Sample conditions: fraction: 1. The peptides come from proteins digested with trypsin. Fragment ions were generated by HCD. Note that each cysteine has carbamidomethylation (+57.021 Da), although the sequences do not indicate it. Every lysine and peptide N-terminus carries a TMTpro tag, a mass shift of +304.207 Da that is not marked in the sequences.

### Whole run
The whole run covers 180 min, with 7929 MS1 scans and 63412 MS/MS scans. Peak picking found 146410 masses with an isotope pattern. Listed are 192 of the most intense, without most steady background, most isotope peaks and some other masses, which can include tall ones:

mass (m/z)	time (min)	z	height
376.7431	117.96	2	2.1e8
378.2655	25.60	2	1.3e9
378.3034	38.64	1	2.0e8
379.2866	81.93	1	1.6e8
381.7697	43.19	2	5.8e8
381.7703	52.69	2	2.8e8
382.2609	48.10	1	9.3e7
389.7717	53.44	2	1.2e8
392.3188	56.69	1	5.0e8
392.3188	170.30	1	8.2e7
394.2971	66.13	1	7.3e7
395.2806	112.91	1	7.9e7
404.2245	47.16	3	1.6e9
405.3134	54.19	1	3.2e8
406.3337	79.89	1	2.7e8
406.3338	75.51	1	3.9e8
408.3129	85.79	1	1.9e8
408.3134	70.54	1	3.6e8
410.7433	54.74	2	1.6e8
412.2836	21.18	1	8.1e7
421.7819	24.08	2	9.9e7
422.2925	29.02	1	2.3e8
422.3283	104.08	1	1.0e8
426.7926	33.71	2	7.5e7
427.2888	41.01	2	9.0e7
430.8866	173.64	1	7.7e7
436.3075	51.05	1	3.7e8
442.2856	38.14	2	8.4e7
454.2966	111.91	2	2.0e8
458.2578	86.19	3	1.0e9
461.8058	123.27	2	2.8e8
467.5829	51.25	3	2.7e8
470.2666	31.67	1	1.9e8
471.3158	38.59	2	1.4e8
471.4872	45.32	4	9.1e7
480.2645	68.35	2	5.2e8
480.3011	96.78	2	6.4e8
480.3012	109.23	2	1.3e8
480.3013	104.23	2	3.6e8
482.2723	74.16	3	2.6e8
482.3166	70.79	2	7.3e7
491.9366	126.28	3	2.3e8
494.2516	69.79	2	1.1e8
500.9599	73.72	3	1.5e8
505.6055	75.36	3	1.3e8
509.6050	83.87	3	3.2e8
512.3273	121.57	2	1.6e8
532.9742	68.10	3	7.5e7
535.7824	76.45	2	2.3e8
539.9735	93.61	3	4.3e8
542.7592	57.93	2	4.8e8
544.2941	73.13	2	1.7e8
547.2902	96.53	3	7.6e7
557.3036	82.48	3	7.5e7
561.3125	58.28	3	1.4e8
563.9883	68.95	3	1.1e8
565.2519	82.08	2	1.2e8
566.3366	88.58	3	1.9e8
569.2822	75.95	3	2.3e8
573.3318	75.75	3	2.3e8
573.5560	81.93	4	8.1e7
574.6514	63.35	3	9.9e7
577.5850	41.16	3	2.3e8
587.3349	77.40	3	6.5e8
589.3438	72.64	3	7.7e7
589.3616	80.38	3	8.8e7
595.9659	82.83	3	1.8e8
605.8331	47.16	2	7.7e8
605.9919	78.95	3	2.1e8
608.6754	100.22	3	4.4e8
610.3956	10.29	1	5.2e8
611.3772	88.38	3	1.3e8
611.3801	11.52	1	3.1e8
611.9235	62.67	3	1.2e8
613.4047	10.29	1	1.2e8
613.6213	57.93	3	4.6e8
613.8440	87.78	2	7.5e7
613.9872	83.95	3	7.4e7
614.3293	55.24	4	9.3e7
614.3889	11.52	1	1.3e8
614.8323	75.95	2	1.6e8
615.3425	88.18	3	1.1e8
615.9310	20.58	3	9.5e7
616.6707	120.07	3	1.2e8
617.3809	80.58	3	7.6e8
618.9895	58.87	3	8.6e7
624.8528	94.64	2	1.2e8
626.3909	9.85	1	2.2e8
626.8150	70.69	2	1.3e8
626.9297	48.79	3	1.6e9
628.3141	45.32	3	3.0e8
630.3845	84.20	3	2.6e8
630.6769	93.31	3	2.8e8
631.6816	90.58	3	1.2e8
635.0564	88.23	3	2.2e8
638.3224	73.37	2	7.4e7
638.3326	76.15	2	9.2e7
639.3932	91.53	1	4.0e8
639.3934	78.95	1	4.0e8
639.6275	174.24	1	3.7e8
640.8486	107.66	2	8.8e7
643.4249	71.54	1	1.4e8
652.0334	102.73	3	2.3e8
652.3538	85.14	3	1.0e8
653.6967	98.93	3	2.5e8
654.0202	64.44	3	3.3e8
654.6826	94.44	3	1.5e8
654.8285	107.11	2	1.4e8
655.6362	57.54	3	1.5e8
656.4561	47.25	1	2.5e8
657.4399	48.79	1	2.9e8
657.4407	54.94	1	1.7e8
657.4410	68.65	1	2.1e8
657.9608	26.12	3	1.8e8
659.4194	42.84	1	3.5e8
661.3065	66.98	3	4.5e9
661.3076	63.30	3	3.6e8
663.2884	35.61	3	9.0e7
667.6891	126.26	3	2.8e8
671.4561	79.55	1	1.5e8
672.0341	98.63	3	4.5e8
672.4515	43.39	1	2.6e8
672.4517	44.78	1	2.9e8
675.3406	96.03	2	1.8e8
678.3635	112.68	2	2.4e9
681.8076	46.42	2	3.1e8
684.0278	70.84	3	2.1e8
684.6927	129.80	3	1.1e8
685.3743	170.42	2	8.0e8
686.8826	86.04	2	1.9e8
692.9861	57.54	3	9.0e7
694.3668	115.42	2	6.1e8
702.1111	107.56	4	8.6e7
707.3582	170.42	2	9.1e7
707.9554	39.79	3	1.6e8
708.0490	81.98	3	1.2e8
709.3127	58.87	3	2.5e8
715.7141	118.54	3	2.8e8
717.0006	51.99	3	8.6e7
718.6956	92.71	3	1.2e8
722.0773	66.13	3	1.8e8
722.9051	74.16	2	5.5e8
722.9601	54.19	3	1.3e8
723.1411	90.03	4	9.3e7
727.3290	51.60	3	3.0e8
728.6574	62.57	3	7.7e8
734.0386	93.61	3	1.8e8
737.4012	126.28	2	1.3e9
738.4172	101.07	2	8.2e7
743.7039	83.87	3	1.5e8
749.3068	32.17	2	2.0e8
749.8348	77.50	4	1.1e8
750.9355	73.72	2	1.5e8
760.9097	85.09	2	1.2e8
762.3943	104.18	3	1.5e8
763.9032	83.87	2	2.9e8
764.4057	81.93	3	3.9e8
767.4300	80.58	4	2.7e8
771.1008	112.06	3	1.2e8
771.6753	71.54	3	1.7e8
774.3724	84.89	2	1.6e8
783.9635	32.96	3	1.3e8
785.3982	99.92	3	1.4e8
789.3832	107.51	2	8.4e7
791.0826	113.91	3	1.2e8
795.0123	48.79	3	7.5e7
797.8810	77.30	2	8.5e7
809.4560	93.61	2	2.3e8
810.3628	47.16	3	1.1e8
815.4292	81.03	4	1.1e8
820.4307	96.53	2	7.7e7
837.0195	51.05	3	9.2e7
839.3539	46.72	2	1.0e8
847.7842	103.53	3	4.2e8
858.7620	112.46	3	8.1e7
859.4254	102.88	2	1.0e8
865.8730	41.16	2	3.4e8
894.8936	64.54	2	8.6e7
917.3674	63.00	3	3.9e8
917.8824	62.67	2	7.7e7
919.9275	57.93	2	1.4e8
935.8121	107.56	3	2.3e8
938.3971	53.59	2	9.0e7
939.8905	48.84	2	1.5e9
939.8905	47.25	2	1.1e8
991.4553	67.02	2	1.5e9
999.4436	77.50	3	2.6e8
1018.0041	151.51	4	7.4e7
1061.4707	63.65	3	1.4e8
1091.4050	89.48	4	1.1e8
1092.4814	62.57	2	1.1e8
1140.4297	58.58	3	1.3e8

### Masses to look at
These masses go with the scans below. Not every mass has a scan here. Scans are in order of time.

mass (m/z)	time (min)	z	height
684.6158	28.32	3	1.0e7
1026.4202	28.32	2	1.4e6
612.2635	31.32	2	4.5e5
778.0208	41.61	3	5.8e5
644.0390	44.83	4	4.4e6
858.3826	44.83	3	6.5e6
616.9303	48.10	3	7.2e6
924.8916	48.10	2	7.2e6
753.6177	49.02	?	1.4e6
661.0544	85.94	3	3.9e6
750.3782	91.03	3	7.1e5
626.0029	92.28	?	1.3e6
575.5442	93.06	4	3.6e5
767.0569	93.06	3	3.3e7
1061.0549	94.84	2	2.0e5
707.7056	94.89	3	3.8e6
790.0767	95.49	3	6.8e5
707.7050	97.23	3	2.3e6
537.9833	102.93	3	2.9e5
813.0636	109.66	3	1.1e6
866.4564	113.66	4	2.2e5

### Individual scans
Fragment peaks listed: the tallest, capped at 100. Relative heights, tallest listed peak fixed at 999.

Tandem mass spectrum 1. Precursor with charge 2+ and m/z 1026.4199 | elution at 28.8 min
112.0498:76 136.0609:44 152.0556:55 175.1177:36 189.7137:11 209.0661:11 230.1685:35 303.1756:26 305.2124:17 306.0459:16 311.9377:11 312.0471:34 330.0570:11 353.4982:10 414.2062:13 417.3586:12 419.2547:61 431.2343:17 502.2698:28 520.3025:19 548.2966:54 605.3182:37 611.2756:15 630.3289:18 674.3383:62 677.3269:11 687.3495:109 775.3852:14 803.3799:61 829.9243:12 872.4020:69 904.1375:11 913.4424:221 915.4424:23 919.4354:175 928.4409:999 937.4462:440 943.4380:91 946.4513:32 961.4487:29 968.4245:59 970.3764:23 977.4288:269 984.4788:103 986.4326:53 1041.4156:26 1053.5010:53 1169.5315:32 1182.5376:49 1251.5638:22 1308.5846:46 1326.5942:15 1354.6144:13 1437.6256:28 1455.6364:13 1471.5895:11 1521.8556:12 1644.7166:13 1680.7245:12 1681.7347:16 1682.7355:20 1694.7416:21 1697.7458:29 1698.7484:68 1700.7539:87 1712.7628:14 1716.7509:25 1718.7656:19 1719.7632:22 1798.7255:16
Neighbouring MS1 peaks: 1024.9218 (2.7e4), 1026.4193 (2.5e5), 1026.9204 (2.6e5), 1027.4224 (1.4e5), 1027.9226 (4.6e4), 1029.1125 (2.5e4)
Rank 1: NEGS[+79.9663]ES[+79.9663]APEGQAQQR
How sure: confident, 99%
Other contenders: none
Annotated peaks:
175.1177,y1
303.1756,y2
305.2124,cleaved tag
414.2062,y3-NH3
419.2547,b1
431.2343,y3
502.2698,y4
520.3025,a2
548.2966,b2
605.3182,b3
611.2756,internal-PEGQAQ
630.3289,y5
674.3383,b4-H3PO4
687.3495,y6
803.3799,b5-H3PO4
913.4424,y8
970.3764,b6-H3PO4
977.4288,p-H3PO4^2
984.4788,y9
1041.4156,b7-H3PO4
1053.5010,y10-H3PO4
1182.5376,y11-H3PO4

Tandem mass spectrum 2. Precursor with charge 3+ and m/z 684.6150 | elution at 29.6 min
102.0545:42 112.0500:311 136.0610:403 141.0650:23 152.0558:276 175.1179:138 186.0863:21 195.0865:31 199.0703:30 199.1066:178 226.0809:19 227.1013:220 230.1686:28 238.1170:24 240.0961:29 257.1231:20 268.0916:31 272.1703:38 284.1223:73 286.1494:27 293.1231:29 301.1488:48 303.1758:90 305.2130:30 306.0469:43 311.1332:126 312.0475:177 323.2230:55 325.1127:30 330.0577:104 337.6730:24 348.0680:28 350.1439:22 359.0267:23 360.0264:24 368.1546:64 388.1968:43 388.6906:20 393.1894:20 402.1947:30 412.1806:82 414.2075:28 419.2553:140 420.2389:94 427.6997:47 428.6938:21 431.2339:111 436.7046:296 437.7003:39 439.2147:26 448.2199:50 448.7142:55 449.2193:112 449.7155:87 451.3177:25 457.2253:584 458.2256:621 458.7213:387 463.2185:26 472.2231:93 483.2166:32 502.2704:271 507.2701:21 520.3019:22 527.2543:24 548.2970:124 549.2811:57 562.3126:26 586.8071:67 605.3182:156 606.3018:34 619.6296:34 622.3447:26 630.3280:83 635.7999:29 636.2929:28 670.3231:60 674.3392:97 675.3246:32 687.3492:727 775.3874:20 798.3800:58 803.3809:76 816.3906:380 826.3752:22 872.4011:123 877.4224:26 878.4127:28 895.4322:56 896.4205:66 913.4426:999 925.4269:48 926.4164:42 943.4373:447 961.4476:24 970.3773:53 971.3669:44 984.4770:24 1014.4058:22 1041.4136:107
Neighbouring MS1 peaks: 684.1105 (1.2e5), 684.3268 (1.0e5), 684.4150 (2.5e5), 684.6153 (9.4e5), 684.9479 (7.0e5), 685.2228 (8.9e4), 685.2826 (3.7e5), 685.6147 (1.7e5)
Same neutral mass as scan 1, in a different charge state. Recurring here: scan 1's y1, y2, y3, y4, y5, y6, y8 and y9.
Rank 1: NEGS[+79.9663]ES[+79.9663]APEGQAQQR
How sure: confident, 98%
Other contenders: none
Annotated peaks:
102.0545,imm(E)
175.1179,y1
186.0863,internal-GQ
199.1066,internal-PE-CO
227.1013,internal-PE
257.1231,internal-QQ
284.1223,internal-PEG
286.1494,y2-NH3
303.1758,y2
305.2130,cleaved tag
412.1806,internal-PEGQ
414.2075,y3-NH3
419.2553,b1
431.2339,y3
448.2199,y8-H2O^2
448.7142,y8-NH3^2
457.2253,y8^2
483.2166,internal-PEGQA
502.2704,y4
520.3019,a2
527.2543,y10-H3PO4^2
548.2970,b2
605.3182,b3
630.3280,y5
670.3231,y6-NH3
674.3392,b4-H3PO4
687.3492,y6
798.3800,y7-H2O
803.3809,b5-H3PO4
816.3906,y7
895.4322,y8-H2O
896.4205,y8-NH3
913.4426,y8
970.3773,b6-H3PO4
984.4770,y9
1041.4136,b7-H3PO4

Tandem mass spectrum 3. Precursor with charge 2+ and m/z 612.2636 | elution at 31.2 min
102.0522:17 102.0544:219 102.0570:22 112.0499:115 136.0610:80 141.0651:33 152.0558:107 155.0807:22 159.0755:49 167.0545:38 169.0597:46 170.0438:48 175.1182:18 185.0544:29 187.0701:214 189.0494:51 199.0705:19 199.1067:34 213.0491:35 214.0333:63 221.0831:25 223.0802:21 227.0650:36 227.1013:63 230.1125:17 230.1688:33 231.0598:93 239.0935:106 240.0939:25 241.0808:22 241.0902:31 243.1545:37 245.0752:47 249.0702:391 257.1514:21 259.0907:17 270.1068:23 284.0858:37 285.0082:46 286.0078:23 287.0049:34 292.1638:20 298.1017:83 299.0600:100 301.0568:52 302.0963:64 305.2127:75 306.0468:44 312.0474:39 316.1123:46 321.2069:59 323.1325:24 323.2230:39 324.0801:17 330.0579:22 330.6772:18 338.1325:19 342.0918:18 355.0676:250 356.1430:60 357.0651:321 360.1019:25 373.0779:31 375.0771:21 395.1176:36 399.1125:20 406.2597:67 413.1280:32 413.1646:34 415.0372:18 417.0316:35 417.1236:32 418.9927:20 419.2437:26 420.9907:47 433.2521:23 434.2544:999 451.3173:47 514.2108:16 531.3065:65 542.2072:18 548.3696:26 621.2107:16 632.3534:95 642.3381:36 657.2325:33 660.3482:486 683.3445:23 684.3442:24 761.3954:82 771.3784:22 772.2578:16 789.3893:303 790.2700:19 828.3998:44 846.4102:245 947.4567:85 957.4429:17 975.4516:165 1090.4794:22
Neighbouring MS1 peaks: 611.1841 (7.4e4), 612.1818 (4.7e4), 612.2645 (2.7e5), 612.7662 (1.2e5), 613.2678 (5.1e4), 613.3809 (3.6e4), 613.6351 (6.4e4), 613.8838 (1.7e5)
Rank 1: EPEEGEDD
How sure: confident, 99%
Other contenders: none
Annotated peaks:
102.0544,imm(E)
159.0755,internal-EG-CO
169.0597,internal-EG-H2O
187.0701,internal-EG
199.1067,internal-PE-CO
227.0650,internal-ED-H2O
227.1013,internal-PE
231.0598,y2-H2O
241.0808,internal-EE-H2O
245.0752,internal-ED
249.0702,y2
259.0907,internal-EE
284.0858,internal-GED-H2O
298.1017,internal-EEG-H2O
302.0963,internal-GED
305.2127,cleaved tag
316.1123,internal-EEG
338.1325,internal-PEE-H2O
356.1430,internal-PEE
360.1019,y3-H2O
406.2597,a1
413.1646,internal-PEEG
417.1236,y4-H2O
434.2544,b1
531.3065,b2
542.2072,internal-PEEGE
632.3534,a3
642.3381,b3-H2O
657.2325,internal-PEEGED
660.3482,b3
761.3954,a4
771.3784,b4-H2O
772.2578,y7-H2O
789.3893,b4
790.2700,y7
828.3998,b5-H2O
846.4102,b5
947.4567,a6
957.4429,b6-H2O
975.4516,b6
1090.4794,b7

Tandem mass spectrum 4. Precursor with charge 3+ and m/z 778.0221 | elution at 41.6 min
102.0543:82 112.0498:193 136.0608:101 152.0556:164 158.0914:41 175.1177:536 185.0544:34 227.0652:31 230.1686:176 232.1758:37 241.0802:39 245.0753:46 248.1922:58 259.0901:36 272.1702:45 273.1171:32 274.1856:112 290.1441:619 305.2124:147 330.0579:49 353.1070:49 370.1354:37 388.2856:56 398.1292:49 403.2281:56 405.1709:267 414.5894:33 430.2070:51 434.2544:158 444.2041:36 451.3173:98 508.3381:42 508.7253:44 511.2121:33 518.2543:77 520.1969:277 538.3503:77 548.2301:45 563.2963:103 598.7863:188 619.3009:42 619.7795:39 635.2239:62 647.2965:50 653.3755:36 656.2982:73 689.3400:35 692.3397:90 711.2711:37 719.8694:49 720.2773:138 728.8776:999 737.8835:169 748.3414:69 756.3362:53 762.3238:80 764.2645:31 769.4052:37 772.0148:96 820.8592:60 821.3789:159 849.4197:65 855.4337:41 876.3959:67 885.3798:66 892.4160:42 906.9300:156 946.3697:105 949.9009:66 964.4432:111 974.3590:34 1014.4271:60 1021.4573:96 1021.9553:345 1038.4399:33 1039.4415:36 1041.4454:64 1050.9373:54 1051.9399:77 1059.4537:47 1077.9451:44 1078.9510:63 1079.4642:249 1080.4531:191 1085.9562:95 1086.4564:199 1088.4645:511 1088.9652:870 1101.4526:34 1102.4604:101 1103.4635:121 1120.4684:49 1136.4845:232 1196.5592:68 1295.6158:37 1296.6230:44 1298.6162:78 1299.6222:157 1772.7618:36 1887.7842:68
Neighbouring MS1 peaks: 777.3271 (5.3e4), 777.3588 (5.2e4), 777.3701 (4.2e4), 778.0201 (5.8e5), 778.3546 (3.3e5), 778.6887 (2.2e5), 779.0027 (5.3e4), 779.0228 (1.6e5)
Rank 1: EEEEAEDKEDDDDR
How sure: confident, 99%
Other contenders: none
Annotated peaks:
102.0543,imm(E)
158.0914,y1-NH3
175.1177,y1
273.1171,y2-NH3
290.1441,y2
305.2124,cleaved tag
405.1709,y3
434.2544,b1
520.1969,y4
563.2963,b2
598.7863,y7^2
635.2239,y5
647.2965,y8-H2O^2
656.2982,y8^2
692.3397,b3
756.3362,y10^2
764.2645,y6
772.0148,p-H2O^3
820.8592,y11^2
821.3789,b4
849.4197,b9^2
885.3798,y12^2
892.4160,b5
906.9300,b10^2
949.9009,y13^2
964.4432,b11^2
1021.4573,b6
1021.9553,b12^2
1079.4642,b13^2
1136.4845,b7
1196.5592,y7

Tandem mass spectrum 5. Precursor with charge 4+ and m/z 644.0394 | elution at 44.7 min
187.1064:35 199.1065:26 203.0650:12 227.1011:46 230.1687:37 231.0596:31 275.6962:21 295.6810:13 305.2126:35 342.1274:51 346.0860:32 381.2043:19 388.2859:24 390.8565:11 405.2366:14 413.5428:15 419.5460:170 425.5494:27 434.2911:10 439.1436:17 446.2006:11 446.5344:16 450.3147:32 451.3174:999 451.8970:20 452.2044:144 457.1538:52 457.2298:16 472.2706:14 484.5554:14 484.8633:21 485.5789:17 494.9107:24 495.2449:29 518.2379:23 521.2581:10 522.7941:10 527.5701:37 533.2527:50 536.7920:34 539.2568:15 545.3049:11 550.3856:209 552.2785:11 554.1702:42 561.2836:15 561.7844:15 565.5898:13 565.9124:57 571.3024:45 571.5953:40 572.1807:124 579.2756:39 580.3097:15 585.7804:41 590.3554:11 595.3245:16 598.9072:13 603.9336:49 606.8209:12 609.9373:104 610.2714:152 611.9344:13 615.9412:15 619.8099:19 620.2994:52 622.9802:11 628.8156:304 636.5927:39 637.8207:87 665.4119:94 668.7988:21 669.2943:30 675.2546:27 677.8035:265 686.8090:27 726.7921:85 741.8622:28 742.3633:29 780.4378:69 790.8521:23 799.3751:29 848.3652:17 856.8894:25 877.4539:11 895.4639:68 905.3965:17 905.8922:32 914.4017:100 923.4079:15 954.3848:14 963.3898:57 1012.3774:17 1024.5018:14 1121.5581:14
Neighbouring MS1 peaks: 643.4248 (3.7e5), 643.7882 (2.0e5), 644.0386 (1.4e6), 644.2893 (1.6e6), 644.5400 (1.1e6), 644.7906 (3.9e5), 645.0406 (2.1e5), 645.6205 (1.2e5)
Rank 1: RES[+79.9663]RQES[+79.9663]DPEDDDVK
How sure: confident, 98%
Other contenders: none
Annotated peaks:
199.1065,internal-PE-CO
203.0650,internal-DD-CO
227.1011,internal-PE
231.0596,internal-DD
275.6962,y2^2
295.6810,b2^2
305.2126,cleaved tag
342.1274,internal-DPE
346.0860,internal-DDD
390.8565,b6^3
434.2911,y1-NH3
451.3174,y1
457.1538,internal-DPED
457.2298,b4^2
472.2706,b5-H3PO4^2
484.8633,b8^3
521.2581,b5^2
536.7920,b6-H3PO4^2
550.3856,y2
552.2785,y7-H2O^2
561.2836,y7^2
561.7844,y7^2 13C
572.1807,internal-PEDDD
585.7804,b6^2
590.3554,b2
665.4119,y3
675.2546,b13^3
677.8035,b8-H3PO4^2
726.7921,b8^2
780.4378,y4
790.8521,b10-H3PO4^2
848.3652,b11-H3PO4^2
877.4539,y5-H2O
895.4639,y5
963.3898,b13-H3PO4^2
1012.3774,b13^2
1024.5018,y6
1121.5581,y7

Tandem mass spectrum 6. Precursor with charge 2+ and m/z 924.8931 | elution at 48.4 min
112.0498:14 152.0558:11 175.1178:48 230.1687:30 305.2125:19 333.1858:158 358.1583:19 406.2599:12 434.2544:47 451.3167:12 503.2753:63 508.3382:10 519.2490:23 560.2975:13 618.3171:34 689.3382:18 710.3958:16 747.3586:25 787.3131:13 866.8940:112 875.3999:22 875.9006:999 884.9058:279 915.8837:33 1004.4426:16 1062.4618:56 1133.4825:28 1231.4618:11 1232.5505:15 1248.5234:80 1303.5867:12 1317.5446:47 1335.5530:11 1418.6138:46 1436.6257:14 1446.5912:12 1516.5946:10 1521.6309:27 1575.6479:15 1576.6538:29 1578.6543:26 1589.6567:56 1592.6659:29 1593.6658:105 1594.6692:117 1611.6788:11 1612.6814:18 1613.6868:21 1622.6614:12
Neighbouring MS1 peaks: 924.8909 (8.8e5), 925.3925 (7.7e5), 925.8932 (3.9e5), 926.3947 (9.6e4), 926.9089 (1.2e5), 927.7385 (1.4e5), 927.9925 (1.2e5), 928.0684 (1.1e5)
Rank 1: ES[+79.9663]GEGEEEVADSAR
How sure: confident, 99%
Other contenders: none
Annotated peaks:
175.1178,y1
305.2125,cleaved tag
333.1858,y3
358.1583,internal-EEV
406.2599,a1
434.2544,b1
503.2753,b2-H3PO4
519.2490,y5
560.2975,b3-H3PO4
618.3171,y6
689.3382,b4-H3PO4
747.3586,y7
787.3131,b4
875.3999,b6-H3PO4
875.9006,p-H3PO4^2
915.8837,p-H2O^2
1004.4426,b7-H3PO4
1062.4618,y10
1133.4825,b8-H3PO4
1231.4618,b8
1232.5505,b9-H3PO4
1248.5234,y12
1303.5867,b10-H3PO4
1317.5446,y13-H3PO4
1418.6138,b11-H3PO4
1516.5946,b11

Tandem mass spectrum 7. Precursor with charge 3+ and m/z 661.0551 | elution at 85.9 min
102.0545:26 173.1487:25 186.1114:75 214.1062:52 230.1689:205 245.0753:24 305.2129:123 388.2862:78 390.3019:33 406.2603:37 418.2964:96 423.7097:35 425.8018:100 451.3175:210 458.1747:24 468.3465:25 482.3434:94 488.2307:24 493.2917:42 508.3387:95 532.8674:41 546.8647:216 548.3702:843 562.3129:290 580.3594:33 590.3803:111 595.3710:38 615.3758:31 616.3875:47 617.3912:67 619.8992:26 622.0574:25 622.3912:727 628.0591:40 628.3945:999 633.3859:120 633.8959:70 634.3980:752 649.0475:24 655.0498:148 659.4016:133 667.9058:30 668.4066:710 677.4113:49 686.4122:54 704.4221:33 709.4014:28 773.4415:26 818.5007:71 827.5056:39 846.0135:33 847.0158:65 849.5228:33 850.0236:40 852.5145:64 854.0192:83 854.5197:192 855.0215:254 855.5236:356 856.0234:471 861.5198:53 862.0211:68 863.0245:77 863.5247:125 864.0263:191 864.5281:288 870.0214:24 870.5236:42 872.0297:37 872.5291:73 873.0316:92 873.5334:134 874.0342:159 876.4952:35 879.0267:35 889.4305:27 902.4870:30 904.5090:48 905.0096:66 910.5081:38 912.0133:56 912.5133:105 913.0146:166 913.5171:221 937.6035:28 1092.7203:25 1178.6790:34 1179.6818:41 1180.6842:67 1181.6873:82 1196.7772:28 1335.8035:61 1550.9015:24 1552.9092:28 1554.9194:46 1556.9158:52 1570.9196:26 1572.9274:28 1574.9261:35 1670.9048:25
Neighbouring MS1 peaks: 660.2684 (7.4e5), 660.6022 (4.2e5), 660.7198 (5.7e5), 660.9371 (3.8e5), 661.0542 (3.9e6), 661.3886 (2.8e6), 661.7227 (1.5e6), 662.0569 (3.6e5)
Rank 1: LKLESSS[+79.9663]PK
How sure: confident, 98%
Other contenders: none
Annotated peaks:
102.0545,imm(E)
305.2129,cleaved tag
390.3019,a1
418.2964,b1
425.8018,b2^2
451.3175,y1
482.3434,b3^2
546.8647,b4^2
548.3702,y2
590.3803,b5^2
617.3912,y3-H3PO4
628.3945,p-H3PO4^3
633.8959,b6^2
655.0498,p-H2O^3
668.4066,b7-H3PO4^2
704.4221,y4-H3PO4
889.4305,y5
1092.7203,b4
1335.8035,b7-H3PO4

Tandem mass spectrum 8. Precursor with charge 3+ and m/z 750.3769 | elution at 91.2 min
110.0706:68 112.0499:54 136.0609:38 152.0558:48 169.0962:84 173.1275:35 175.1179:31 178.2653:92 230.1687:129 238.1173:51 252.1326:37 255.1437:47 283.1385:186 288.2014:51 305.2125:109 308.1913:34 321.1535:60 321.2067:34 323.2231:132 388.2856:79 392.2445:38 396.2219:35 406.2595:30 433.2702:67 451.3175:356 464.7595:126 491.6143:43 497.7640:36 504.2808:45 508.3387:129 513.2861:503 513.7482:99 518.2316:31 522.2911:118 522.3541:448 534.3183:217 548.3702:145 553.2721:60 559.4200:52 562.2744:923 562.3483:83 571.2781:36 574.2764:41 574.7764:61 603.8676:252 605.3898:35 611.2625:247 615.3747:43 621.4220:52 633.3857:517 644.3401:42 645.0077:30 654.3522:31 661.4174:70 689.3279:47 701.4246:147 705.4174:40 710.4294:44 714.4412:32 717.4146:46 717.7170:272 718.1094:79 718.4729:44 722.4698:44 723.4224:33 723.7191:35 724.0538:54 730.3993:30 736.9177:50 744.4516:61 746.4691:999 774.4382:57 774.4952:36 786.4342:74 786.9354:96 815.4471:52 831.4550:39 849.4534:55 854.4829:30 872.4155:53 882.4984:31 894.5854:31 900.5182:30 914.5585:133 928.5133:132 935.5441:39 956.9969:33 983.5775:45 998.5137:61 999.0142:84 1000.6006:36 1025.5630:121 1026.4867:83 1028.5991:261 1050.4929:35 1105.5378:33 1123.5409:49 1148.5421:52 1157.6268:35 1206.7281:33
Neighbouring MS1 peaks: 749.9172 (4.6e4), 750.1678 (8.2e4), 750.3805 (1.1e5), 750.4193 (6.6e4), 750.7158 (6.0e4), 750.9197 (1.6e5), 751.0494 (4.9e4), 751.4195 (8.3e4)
Rank 1: GATVLPANPPGS[+79.9663]AGS[+79.9663]GK
How sure: confident, 98%
Other contenders: none
Annotated peaks:
169.0962,internal-PA
252.1326,internal-PPG
283.1385,internal-PAN
305.2125,cleaved tag
396.2219,internal-LPAN
433.2702,b2
451.3175,y1
508.3387,y2
513.7482,y8-H3PO4^2
534.3183,b3
562.2744,y9-H3PO4^2
605.3898,a4
611.2625,y9^2
615.3747,b4-H2O
633.3857,b4
705.4174,y5-H3PO4
717.7170,p-H3PO4^3
718.4729,a5
746.4691,b5
872.4155,y6-H3PO4
914.5585,b7
1000.6006,a8
1026.4867,y8-H3PO4
1028.5991,b8
1123.5409,y9-H3PO4

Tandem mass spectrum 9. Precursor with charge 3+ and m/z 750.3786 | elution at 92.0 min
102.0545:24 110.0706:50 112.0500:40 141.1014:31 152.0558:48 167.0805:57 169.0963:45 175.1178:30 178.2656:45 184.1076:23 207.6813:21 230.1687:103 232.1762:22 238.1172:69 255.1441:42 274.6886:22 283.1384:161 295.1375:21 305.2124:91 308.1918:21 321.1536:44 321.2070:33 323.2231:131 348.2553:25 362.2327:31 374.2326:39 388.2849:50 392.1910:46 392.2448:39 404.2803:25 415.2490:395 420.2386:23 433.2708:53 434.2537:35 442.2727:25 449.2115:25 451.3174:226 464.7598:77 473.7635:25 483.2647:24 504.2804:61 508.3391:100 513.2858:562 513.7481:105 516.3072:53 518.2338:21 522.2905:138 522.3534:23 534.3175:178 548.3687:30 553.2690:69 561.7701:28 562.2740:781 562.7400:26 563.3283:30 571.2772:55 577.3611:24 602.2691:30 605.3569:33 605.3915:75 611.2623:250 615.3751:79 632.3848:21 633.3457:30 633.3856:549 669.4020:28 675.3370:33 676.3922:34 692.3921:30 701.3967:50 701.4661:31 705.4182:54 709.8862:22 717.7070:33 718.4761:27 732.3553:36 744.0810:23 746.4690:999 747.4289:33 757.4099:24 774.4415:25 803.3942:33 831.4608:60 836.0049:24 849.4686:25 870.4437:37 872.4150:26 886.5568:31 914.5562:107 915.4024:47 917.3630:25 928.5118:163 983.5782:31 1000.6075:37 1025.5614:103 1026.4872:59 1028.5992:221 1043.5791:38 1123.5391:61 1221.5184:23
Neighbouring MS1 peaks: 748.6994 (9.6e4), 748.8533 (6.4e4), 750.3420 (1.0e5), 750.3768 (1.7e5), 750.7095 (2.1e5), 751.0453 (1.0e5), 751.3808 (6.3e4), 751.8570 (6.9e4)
The same precursor as scan 8. The peaks in common include that scan's b3, b4, b5, b7, b8, y1, y2 and y9^2.
Rank 1: GATVLPANPPGS[+79.9663]AGS[+79.9663]GK
How sure: confident, 98%
Other contenders: none
Annotated peaks:
141.1014,internal-PA-CO
169.0963,internal-PA
283.1384,internal-PAN
305.2124,cleaved tag
362.2327,b1
433.2708,b2
451.3174,y1
508.3391,y2
513.7481,y8-H3PO4^2
516.3072,b3-H2O
534.3175,b3
562.2740,y9-H3PO4^2
562.7400,y8^2
577.3611,y3-H3PO4
605.3915,a4
611.2623,y9^2
615.3751,b4-H2O
633.3856,b4
675.3370,y3
705.4182,y5-H3PO4
718.4761,a5
732.3553,y4
746.4690,b5
803.3942,y5
872.4150,y6-H3PO4
914.5562,b7
1000.6075,a8
1026.4872,y8-H3PO4
1028.5992,b8
1123.5391,y9-H3PO4
1221.5184,y9

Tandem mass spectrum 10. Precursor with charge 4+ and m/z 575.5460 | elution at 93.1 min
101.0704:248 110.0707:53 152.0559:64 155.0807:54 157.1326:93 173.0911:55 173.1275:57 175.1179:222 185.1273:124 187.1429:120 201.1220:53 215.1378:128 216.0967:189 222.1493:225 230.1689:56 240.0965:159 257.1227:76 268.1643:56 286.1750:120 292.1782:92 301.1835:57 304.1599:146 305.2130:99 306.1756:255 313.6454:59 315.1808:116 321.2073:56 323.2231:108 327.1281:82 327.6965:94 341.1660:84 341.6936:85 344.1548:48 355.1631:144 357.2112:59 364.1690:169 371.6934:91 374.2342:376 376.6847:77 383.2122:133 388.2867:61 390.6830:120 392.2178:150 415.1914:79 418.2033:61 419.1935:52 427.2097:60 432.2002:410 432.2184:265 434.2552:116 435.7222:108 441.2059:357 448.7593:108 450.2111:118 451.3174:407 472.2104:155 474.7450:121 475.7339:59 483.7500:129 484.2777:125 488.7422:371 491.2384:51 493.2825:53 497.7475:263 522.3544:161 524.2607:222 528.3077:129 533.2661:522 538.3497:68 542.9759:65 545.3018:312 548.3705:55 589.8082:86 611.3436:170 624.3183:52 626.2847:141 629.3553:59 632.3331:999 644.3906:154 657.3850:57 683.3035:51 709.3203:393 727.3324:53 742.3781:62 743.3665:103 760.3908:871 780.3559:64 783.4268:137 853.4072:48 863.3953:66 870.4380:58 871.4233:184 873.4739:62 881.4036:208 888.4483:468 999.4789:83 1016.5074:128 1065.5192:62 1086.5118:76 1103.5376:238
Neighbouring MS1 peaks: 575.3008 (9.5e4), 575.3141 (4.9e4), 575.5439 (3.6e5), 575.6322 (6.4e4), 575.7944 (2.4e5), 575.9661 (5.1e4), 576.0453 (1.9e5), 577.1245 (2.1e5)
Rank 1: S[+79.9663]PGTATLALSQQQSLQER
How sure: confident, 99%
Other contenders: none
Annotated peaks:
101.0704,imm(Q)
175.1179,y1
268.1643,internal-ATL-H2O
286.1750,internal-ATL
304.1599,y2
305.2130,cleaved tag
344.1548,internal-SQQ
357.2112,internal-ATLA
371.6934,y6-H2O^2
415.1914,y3-NH3
432.2184,y3
435.7222,y7-H2O^2
472.2104,b1
528.3077,b3-H3PO4
545.3018,y4
626.2847,b3
629.3553,b4-H3PO4
632.3331,y5
709.3203,b4-H2O
727.3324,b4
742.3781,y6-H2O
743.3665,y6-NH3
760.3908,y6
780.3559,b5-H2O
870.4380,y7-H2O
871.4233,y7-NH3
881.4036,b6-H2O
888.4483,y7
999.4789,y8-NH3
1016.5074,y8
1065.5192,b8-H2O
1086.5118,y9-NH3
1103.5376,y9

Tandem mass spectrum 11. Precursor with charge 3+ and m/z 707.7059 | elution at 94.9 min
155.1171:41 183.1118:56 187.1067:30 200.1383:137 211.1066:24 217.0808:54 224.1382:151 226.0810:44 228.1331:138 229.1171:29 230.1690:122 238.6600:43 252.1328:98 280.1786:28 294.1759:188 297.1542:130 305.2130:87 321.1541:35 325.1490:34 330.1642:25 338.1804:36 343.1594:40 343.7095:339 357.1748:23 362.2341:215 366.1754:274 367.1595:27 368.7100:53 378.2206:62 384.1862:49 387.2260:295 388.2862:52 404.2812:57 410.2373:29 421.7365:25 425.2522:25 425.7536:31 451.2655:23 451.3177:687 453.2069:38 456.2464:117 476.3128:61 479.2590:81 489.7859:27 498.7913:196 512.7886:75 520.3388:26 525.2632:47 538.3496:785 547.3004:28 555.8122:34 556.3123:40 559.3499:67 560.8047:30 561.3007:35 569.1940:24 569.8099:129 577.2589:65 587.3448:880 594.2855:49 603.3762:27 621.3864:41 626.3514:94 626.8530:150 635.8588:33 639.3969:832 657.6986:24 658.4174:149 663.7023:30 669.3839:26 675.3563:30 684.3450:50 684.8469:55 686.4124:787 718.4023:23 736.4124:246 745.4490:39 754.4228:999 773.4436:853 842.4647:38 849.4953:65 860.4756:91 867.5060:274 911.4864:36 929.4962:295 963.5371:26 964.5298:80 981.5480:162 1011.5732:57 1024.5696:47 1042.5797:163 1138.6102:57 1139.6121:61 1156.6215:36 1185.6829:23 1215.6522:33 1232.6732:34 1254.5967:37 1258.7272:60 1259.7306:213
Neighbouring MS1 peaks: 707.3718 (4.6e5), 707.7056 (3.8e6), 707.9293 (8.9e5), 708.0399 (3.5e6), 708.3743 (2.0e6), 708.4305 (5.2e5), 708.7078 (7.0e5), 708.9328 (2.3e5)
Rank 1: GPQVSSS[+79.9663]LNLDTSK
How sure: fairly confident, 90%
Other contenders: GPQVSS[+79.9663]SLNLDTSK, doubtful, 10%
These differ only in where the modification sits.
Annotated peaks, assuming the first:
187.1067,internal-VS
200.1383,internal-QV-CO
217.0808,internal-DT
228.1331,internal-QV
229.1171,internal-LD
305.2130,cleaved tag
330.1642,internal-LDT
343.1594,internal-NLD
362.2341,b1
368.7100,y4-H2O^2
425.2522,y5-H2O^2
451.3177,y1
456.2464,internal-LNLD
520.3388,y2-H2O
538.3496,y2
559.3499,a3
587.3448,b3
621.3864,y3-H2O
639.3969,y3
658.4174,a4
669.3839,b4-NH3
686.4124,b4
736.4124,y4-H2O
745.4490,a5
754.4228,y4
773.4436,b5
842.4647,b6-H2O
849.4953,y5-H2O
860.4756,b6
867.5060,y5
929.4962,b7-H3PO4
963.5371,y6-H2O
964.5298,y6-NH3
981.5480,y6
1042.5797,b8-H3PO4
1156.6215,b9-H3PO4
1254.5967,b9

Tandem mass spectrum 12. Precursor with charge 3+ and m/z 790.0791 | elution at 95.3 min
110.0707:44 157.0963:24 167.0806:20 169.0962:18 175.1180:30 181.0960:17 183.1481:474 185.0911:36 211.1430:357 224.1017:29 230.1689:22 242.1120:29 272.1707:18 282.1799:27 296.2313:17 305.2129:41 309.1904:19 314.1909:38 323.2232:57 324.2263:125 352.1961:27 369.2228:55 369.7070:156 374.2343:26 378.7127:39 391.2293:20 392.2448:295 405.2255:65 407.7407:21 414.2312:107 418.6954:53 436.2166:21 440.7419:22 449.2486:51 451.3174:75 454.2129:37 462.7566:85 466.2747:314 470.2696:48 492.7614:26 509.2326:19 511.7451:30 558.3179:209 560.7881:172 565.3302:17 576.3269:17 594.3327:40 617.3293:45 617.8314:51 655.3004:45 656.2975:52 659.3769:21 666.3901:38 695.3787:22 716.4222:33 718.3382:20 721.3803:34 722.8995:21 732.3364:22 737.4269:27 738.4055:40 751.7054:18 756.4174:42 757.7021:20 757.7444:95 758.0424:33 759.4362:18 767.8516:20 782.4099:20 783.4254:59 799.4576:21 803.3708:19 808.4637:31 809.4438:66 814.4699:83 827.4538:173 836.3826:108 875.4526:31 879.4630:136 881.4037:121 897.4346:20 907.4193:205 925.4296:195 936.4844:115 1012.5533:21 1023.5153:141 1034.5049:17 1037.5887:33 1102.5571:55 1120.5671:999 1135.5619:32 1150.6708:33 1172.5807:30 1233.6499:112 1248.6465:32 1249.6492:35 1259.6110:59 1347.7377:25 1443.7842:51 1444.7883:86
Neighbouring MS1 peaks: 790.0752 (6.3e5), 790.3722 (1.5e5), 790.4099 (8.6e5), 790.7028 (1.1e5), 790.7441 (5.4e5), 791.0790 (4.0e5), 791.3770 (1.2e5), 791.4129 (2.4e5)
Rank 1: SPS[+79.9663]PTAPILPSGPSTQPPPR
How sure: confident, 98%
Other contenders: none
Annotated peaks:
157.0963,internal-PS-CO
167.0806,internal-PS-H2O
169.0962,internal-AP
175.1180,y1
183.1481,internal-PI-CO
185.0911,internal-PS
211.1430,internal-PI
224.1017,internal-PSG-H2O
242.1120,internal-PSG
272.1707,y2
282.1799,internal-API
305.2129,cleaved tag
324.2263,internal-PIL
352.1961,y3-NH3
369.2228,y3
392.2448,b1
449.2486,y4-NH3
466.2747,y4
558.3179,b3-H3PO4
560.7881,y11^2
565.3302,internal-PILPSG
594.3327,y5
617.3293,y12^2
617.8314,y12^2 13C
656.2975,b3
695.3787,y6
756.4174,b5-H3PO4
782.4099,y7
827.4538,b6-H3PO4
836.3826,b5-H2O
879.4630,y8
897.4346,a6
907.4193,b6-H2O
925.4296,b6
936.4844,y9
1023.5153,y10
1037.5887,b8-H3PO4
1102.5571,y11-H2O
1120.5671,y11
1135.5619,b8
1150.6708,b9-H3PO4
1233.6499,y12
1248.6465,b9
1249.6492,b9 13C
1443.7842,y14
1444.7883,y14 13C

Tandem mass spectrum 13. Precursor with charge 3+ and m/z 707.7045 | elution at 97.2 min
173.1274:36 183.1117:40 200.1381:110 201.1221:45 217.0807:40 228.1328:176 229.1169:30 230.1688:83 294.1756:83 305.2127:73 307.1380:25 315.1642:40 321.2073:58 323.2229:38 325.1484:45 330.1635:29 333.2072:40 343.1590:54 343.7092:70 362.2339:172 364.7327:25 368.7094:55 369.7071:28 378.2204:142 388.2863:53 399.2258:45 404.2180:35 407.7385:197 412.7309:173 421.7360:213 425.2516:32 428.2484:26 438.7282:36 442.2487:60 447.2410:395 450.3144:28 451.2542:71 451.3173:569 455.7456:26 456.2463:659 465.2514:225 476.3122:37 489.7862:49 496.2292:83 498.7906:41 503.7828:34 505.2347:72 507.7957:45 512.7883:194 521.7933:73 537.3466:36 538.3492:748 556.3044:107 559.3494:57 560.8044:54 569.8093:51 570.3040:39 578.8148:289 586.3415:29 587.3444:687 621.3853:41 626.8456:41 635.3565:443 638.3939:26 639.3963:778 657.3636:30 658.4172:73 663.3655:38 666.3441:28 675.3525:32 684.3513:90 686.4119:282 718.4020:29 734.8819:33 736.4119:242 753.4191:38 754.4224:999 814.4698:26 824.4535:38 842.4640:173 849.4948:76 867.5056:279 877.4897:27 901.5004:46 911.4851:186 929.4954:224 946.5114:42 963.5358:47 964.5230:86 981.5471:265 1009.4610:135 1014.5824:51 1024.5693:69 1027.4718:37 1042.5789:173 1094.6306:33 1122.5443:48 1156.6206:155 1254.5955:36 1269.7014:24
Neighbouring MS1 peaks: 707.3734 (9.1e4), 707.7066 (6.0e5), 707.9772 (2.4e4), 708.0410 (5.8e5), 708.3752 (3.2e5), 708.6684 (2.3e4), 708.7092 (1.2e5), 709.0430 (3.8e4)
Same precursor as scan 11, but 2 min later. A modification may sit on another residue here, which would move the fragments between the two sites. The peaks in common include that scan's b4, b9, y1, y2, y3, y4, y5 and y6.
Rank 1: GPQVS[+79.9663]SSLNLDTSK
How sure: fairly confident, 90%
Other contenders: GPQVSS[+79.9663]SLNLDTSK, doubtful, 5%
These differ only in where the modification sits.
Annotated peaks, assuming the first:
173.1274,internal-SL-CO
183.1117,internal-SL-H2O
200.1381,internal-QV-CO
201.1221,internal-SL
217.0807,internal-DT
228.1328,internal-QV
229.1169,internal-LD
305.2127,cleaved tag
315.1642,internal-SLN
330.1635,internal-LDT
343.1590,internal-NLD
362.2339,b1
368.7094,y4-H2O^2
425.2516,y5-H2O^2
428.2484,internal-SLNL
451.3173,y1
456.2463,internal-LNLD
538.3492,y2
559.3494,a3
587.3444,b3
621.3853,y3-H2O
639.3963,y3
658.4172,a4
686.4119,b4
736.4119,y4-H2O
754.4224,y4
842.4640,b6-H3PO4
849.4948,y5-H2O
867.5056,y5
929.4954,b7-H3PO4
963.5358,y6-H2O
964.5230,y6-NH3
981.5471,y6
1009.4610,b7-H2O
1027.4718,b7
1042.5789,b8-H3PO4
1094.6306,y7
1122.5443,b8-H2O
1156.6206,b9-H3PO4
1254.5955,b9
1269.7014,b10-H3PO4

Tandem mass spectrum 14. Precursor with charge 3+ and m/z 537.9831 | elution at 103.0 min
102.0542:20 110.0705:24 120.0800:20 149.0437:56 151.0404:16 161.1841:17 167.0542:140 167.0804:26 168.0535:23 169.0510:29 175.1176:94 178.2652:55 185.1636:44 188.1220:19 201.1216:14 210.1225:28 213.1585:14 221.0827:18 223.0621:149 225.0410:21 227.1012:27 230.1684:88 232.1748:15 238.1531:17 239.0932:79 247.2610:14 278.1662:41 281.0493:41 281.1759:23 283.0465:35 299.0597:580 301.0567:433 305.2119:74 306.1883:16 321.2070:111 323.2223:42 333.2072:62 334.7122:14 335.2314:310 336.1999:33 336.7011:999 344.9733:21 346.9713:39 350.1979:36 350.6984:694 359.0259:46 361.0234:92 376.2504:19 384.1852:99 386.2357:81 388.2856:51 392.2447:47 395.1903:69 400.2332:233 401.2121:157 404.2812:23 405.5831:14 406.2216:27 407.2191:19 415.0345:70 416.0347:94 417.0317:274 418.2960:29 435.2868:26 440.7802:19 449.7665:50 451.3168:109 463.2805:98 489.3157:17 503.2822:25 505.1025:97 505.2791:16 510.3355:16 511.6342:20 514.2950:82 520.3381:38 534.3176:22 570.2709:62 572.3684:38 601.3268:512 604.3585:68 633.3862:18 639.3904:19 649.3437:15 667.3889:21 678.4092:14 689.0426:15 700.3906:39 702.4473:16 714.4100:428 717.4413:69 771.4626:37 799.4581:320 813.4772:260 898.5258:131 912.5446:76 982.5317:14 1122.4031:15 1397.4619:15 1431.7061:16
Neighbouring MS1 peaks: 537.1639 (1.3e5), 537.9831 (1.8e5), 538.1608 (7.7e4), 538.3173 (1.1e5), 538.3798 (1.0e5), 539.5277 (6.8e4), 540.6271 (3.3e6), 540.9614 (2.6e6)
Rank 1: SAAS[-18.0106]PVVISIPER
How sure: fairly confident, 90%
Other contenders: none
Annotated peaks:
102.0542,imm(E)
175.1176,y1
305.2119,cleaved tag
384.1852,y3-NH3
392.2447,b1
401.2121,y3
435.2868,a2
463.2805,b2
514.2950,y4
534.3176,b3
601.3268,y5
700.3906,b5
714.4100,y6
771.4626,a6
799.4581,b6
813.4772,y7
898.5258,b7
912.5446,y8

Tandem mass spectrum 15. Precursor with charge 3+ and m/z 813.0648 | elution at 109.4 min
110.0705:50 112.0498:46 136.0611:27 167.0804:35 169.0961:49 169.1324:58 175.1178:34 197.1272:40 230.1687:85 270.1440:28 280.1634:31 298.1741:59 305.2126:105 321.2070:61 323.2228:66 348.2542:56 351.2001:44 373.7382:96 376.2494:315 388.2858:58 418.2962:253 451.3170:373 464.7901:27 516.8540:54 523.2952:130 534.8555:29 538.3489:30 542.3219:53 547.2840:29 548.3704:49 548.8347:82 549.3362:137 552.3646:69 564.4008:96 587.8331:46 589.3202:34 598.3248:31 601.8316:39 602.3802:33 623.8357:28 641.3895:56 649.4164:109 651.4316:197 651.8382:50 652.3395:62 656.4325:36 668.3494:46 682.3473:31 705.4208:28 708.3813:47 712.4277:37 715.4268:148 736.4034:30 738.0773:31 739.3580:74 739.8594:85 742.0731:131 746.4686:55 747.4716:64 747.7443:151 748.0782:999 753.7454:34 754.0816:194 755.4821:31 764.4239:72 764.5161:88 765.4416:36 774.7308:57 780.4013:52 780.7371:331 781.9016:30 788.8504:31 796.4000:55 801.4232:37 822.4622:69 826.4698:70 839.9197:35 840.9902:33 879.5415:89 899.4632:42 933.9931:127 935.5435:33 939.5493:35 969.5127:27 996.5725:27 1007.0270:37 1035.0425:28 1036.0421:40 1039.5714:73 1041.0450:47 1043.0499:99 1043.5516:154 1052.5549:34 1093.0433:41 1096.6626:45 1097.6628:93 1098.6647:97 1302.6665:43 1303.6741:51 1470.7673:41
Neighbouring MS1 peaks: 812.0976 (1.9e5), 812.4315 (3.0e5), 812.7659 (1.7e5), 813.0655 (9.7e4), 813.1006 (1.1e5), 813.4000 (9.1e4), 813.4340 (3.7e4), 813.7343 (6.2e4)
Rank 1: APS[+79.9663]VANIGS[+79.9663]HCDLSLK
How sure: confident, 98%
Other contenders: none
Annotated peaks:
110.0705,imm(H)
305.2126,cleaved tag
348.2542,a1
376.2494,b1
451.3170,y1
542.3219,b3-H3PO4
564.4008,y2
641.3895,b4-H3PO4
651.4316,y3
651.8382,y9-H3PO4^2
652.3395,y9-H3PO4^2 13C
708.3813,y10-H3PO4^2
712.4277,b5-H3PO4
764.5161,y4
780.4013,p-H3PO4^3
826.4698,b6-H3PO4
879.5415,y5
939.5493,b7-H3PO4
996.5725,b8-H3PO4
1039.5714,y6
1302.6665,y9-H3PO4
1303.6741,y9-H3PO4 13C

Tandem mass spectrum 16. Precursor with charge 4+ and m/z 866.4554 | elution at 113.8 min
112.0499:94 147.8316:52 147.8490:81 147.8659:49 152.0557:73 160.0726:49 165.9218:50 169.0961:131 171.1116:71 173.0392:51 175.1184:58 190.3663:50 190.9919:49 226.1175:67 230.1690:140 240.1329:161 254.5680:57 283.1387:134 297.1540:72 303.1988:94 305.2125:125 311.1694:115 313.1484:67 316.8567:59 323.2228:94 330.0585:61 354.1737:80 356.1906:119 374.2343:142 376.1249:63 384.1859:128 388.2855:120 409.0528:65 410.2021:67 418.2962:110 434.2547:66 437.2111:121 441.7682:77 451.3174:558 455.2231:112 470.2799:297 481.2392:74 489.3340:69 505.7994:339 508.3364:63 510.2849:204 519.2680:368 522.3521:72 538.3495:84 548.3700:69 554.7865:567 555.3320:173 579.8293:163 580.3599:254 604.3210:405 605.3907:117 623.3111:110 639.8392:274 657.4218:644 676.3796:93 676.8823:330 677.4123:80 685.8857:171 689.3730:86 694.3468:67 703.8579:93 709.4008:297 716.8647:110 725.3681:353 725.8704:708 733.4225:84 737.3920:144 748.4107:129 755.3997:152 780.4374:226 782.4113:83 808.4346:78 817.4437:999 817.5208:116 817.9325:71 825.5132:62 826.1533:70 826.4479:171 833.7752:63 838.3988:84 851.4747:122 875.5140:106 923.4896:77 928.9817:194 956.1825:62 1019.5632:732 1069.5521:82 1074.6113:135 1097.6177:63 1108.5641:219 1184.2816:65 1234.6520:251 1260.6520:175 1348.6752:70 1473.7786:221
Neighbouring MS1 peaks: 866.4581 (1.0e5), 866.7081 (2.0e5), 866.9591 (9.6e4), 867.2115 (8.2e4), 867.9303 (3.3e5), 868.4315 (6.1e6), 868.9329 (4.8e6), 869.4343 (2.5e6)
Rank 1: LAS[+79.9663]VPAGGAVAVSAAPGSAAPAAGSAPAAAEEK
How sure: fairly confident, 90%
Other contenders: none
Annotated peaks:
226.1175,internal-PAG
240.1329,internal-AAP
283.1387,internal-PAGG
297.1540,internal-AAPG
305.2125,cleaved tag
311.1694,internal-AAPA
313.1484,internal-APGS
354.1737,internal-PAGGA
384.1859,internal-PGSAA
418.2962,b1
451.3174,y1
455.2231,internal-PAAGSA
481.2392,internal-PGSAAP
489.3340,b2
510.2849,y7^2
580.3599,y2
657.4218,b4-H3PO4
709.4008,y3
737.3920,y13^2
755.3997,b4
780.4374,y4
808.4346,y15^2
825.5132,b6-H3PO4
851.4747,y5
923.4896,b6
928.9817,y18^2
1019.5632,y7
1108.5641,b9
1234.6520,y10
1260.6520,b11-H2O
1473.7786,y13

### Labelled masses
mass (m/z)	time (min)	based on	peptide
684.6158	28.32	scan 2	NEGS[+79.9663]ES[+79.9663]APEGQAQQR
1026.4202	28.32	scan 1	NEGS[+79.9663]ES[+79.9663]APEGQAQQR
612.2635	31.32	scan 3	EPEEGEDD
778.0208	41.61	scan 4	EEEEAEDKEDDDDR
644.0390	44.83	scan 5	RES[+79.9663]RQES[+79.9663]DPEDDDVK
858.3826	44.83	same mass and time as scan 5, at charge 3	RES[+79.9663]RQES[+79.9663]DPEDDDVK
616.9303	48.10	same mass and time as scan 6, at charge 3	ES[+79.9663]GEGEEEVADSAR
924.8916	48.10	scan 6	ES[+79.9663]GEGEEEVADSAR
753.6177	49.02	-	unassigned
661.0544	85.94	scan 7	LKLESSS[+79.9663]PK
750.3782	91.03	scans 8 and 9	GATVLPANPPGS[+79.9663]AGS[+79.9663]GK
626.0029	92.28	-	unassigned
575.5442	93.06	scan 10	S[+79.9663]PGTATLALSQQQSLQER
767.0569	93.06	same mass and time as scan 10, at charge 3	S[+79.9663]PGTATLALSQQQSLQER
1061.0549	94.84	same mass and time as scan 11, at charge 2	GPQVSSS[+79.9663]LNLDTSK (site uncertain)
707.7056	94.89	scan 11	GPQVSSS[+79.9663]LNLDTSK (site uncertain)
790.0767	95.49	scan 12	SPS[+79.9663]PTAPILPSGPSTQPPPR
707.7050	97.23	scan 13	GPQVS[+79.9663]SSLNLDTSK (site uncertain)
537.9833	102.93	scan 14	SAAS[-18.0106]PVVISIPER
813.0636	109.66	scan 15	APS[+79.9663]VANIGS[+79.9663]HCDLSLK
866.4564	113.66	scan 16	LAS[+79.9663]VPAGGAVAVSAAPGSAAPAAGSAPAAAEEK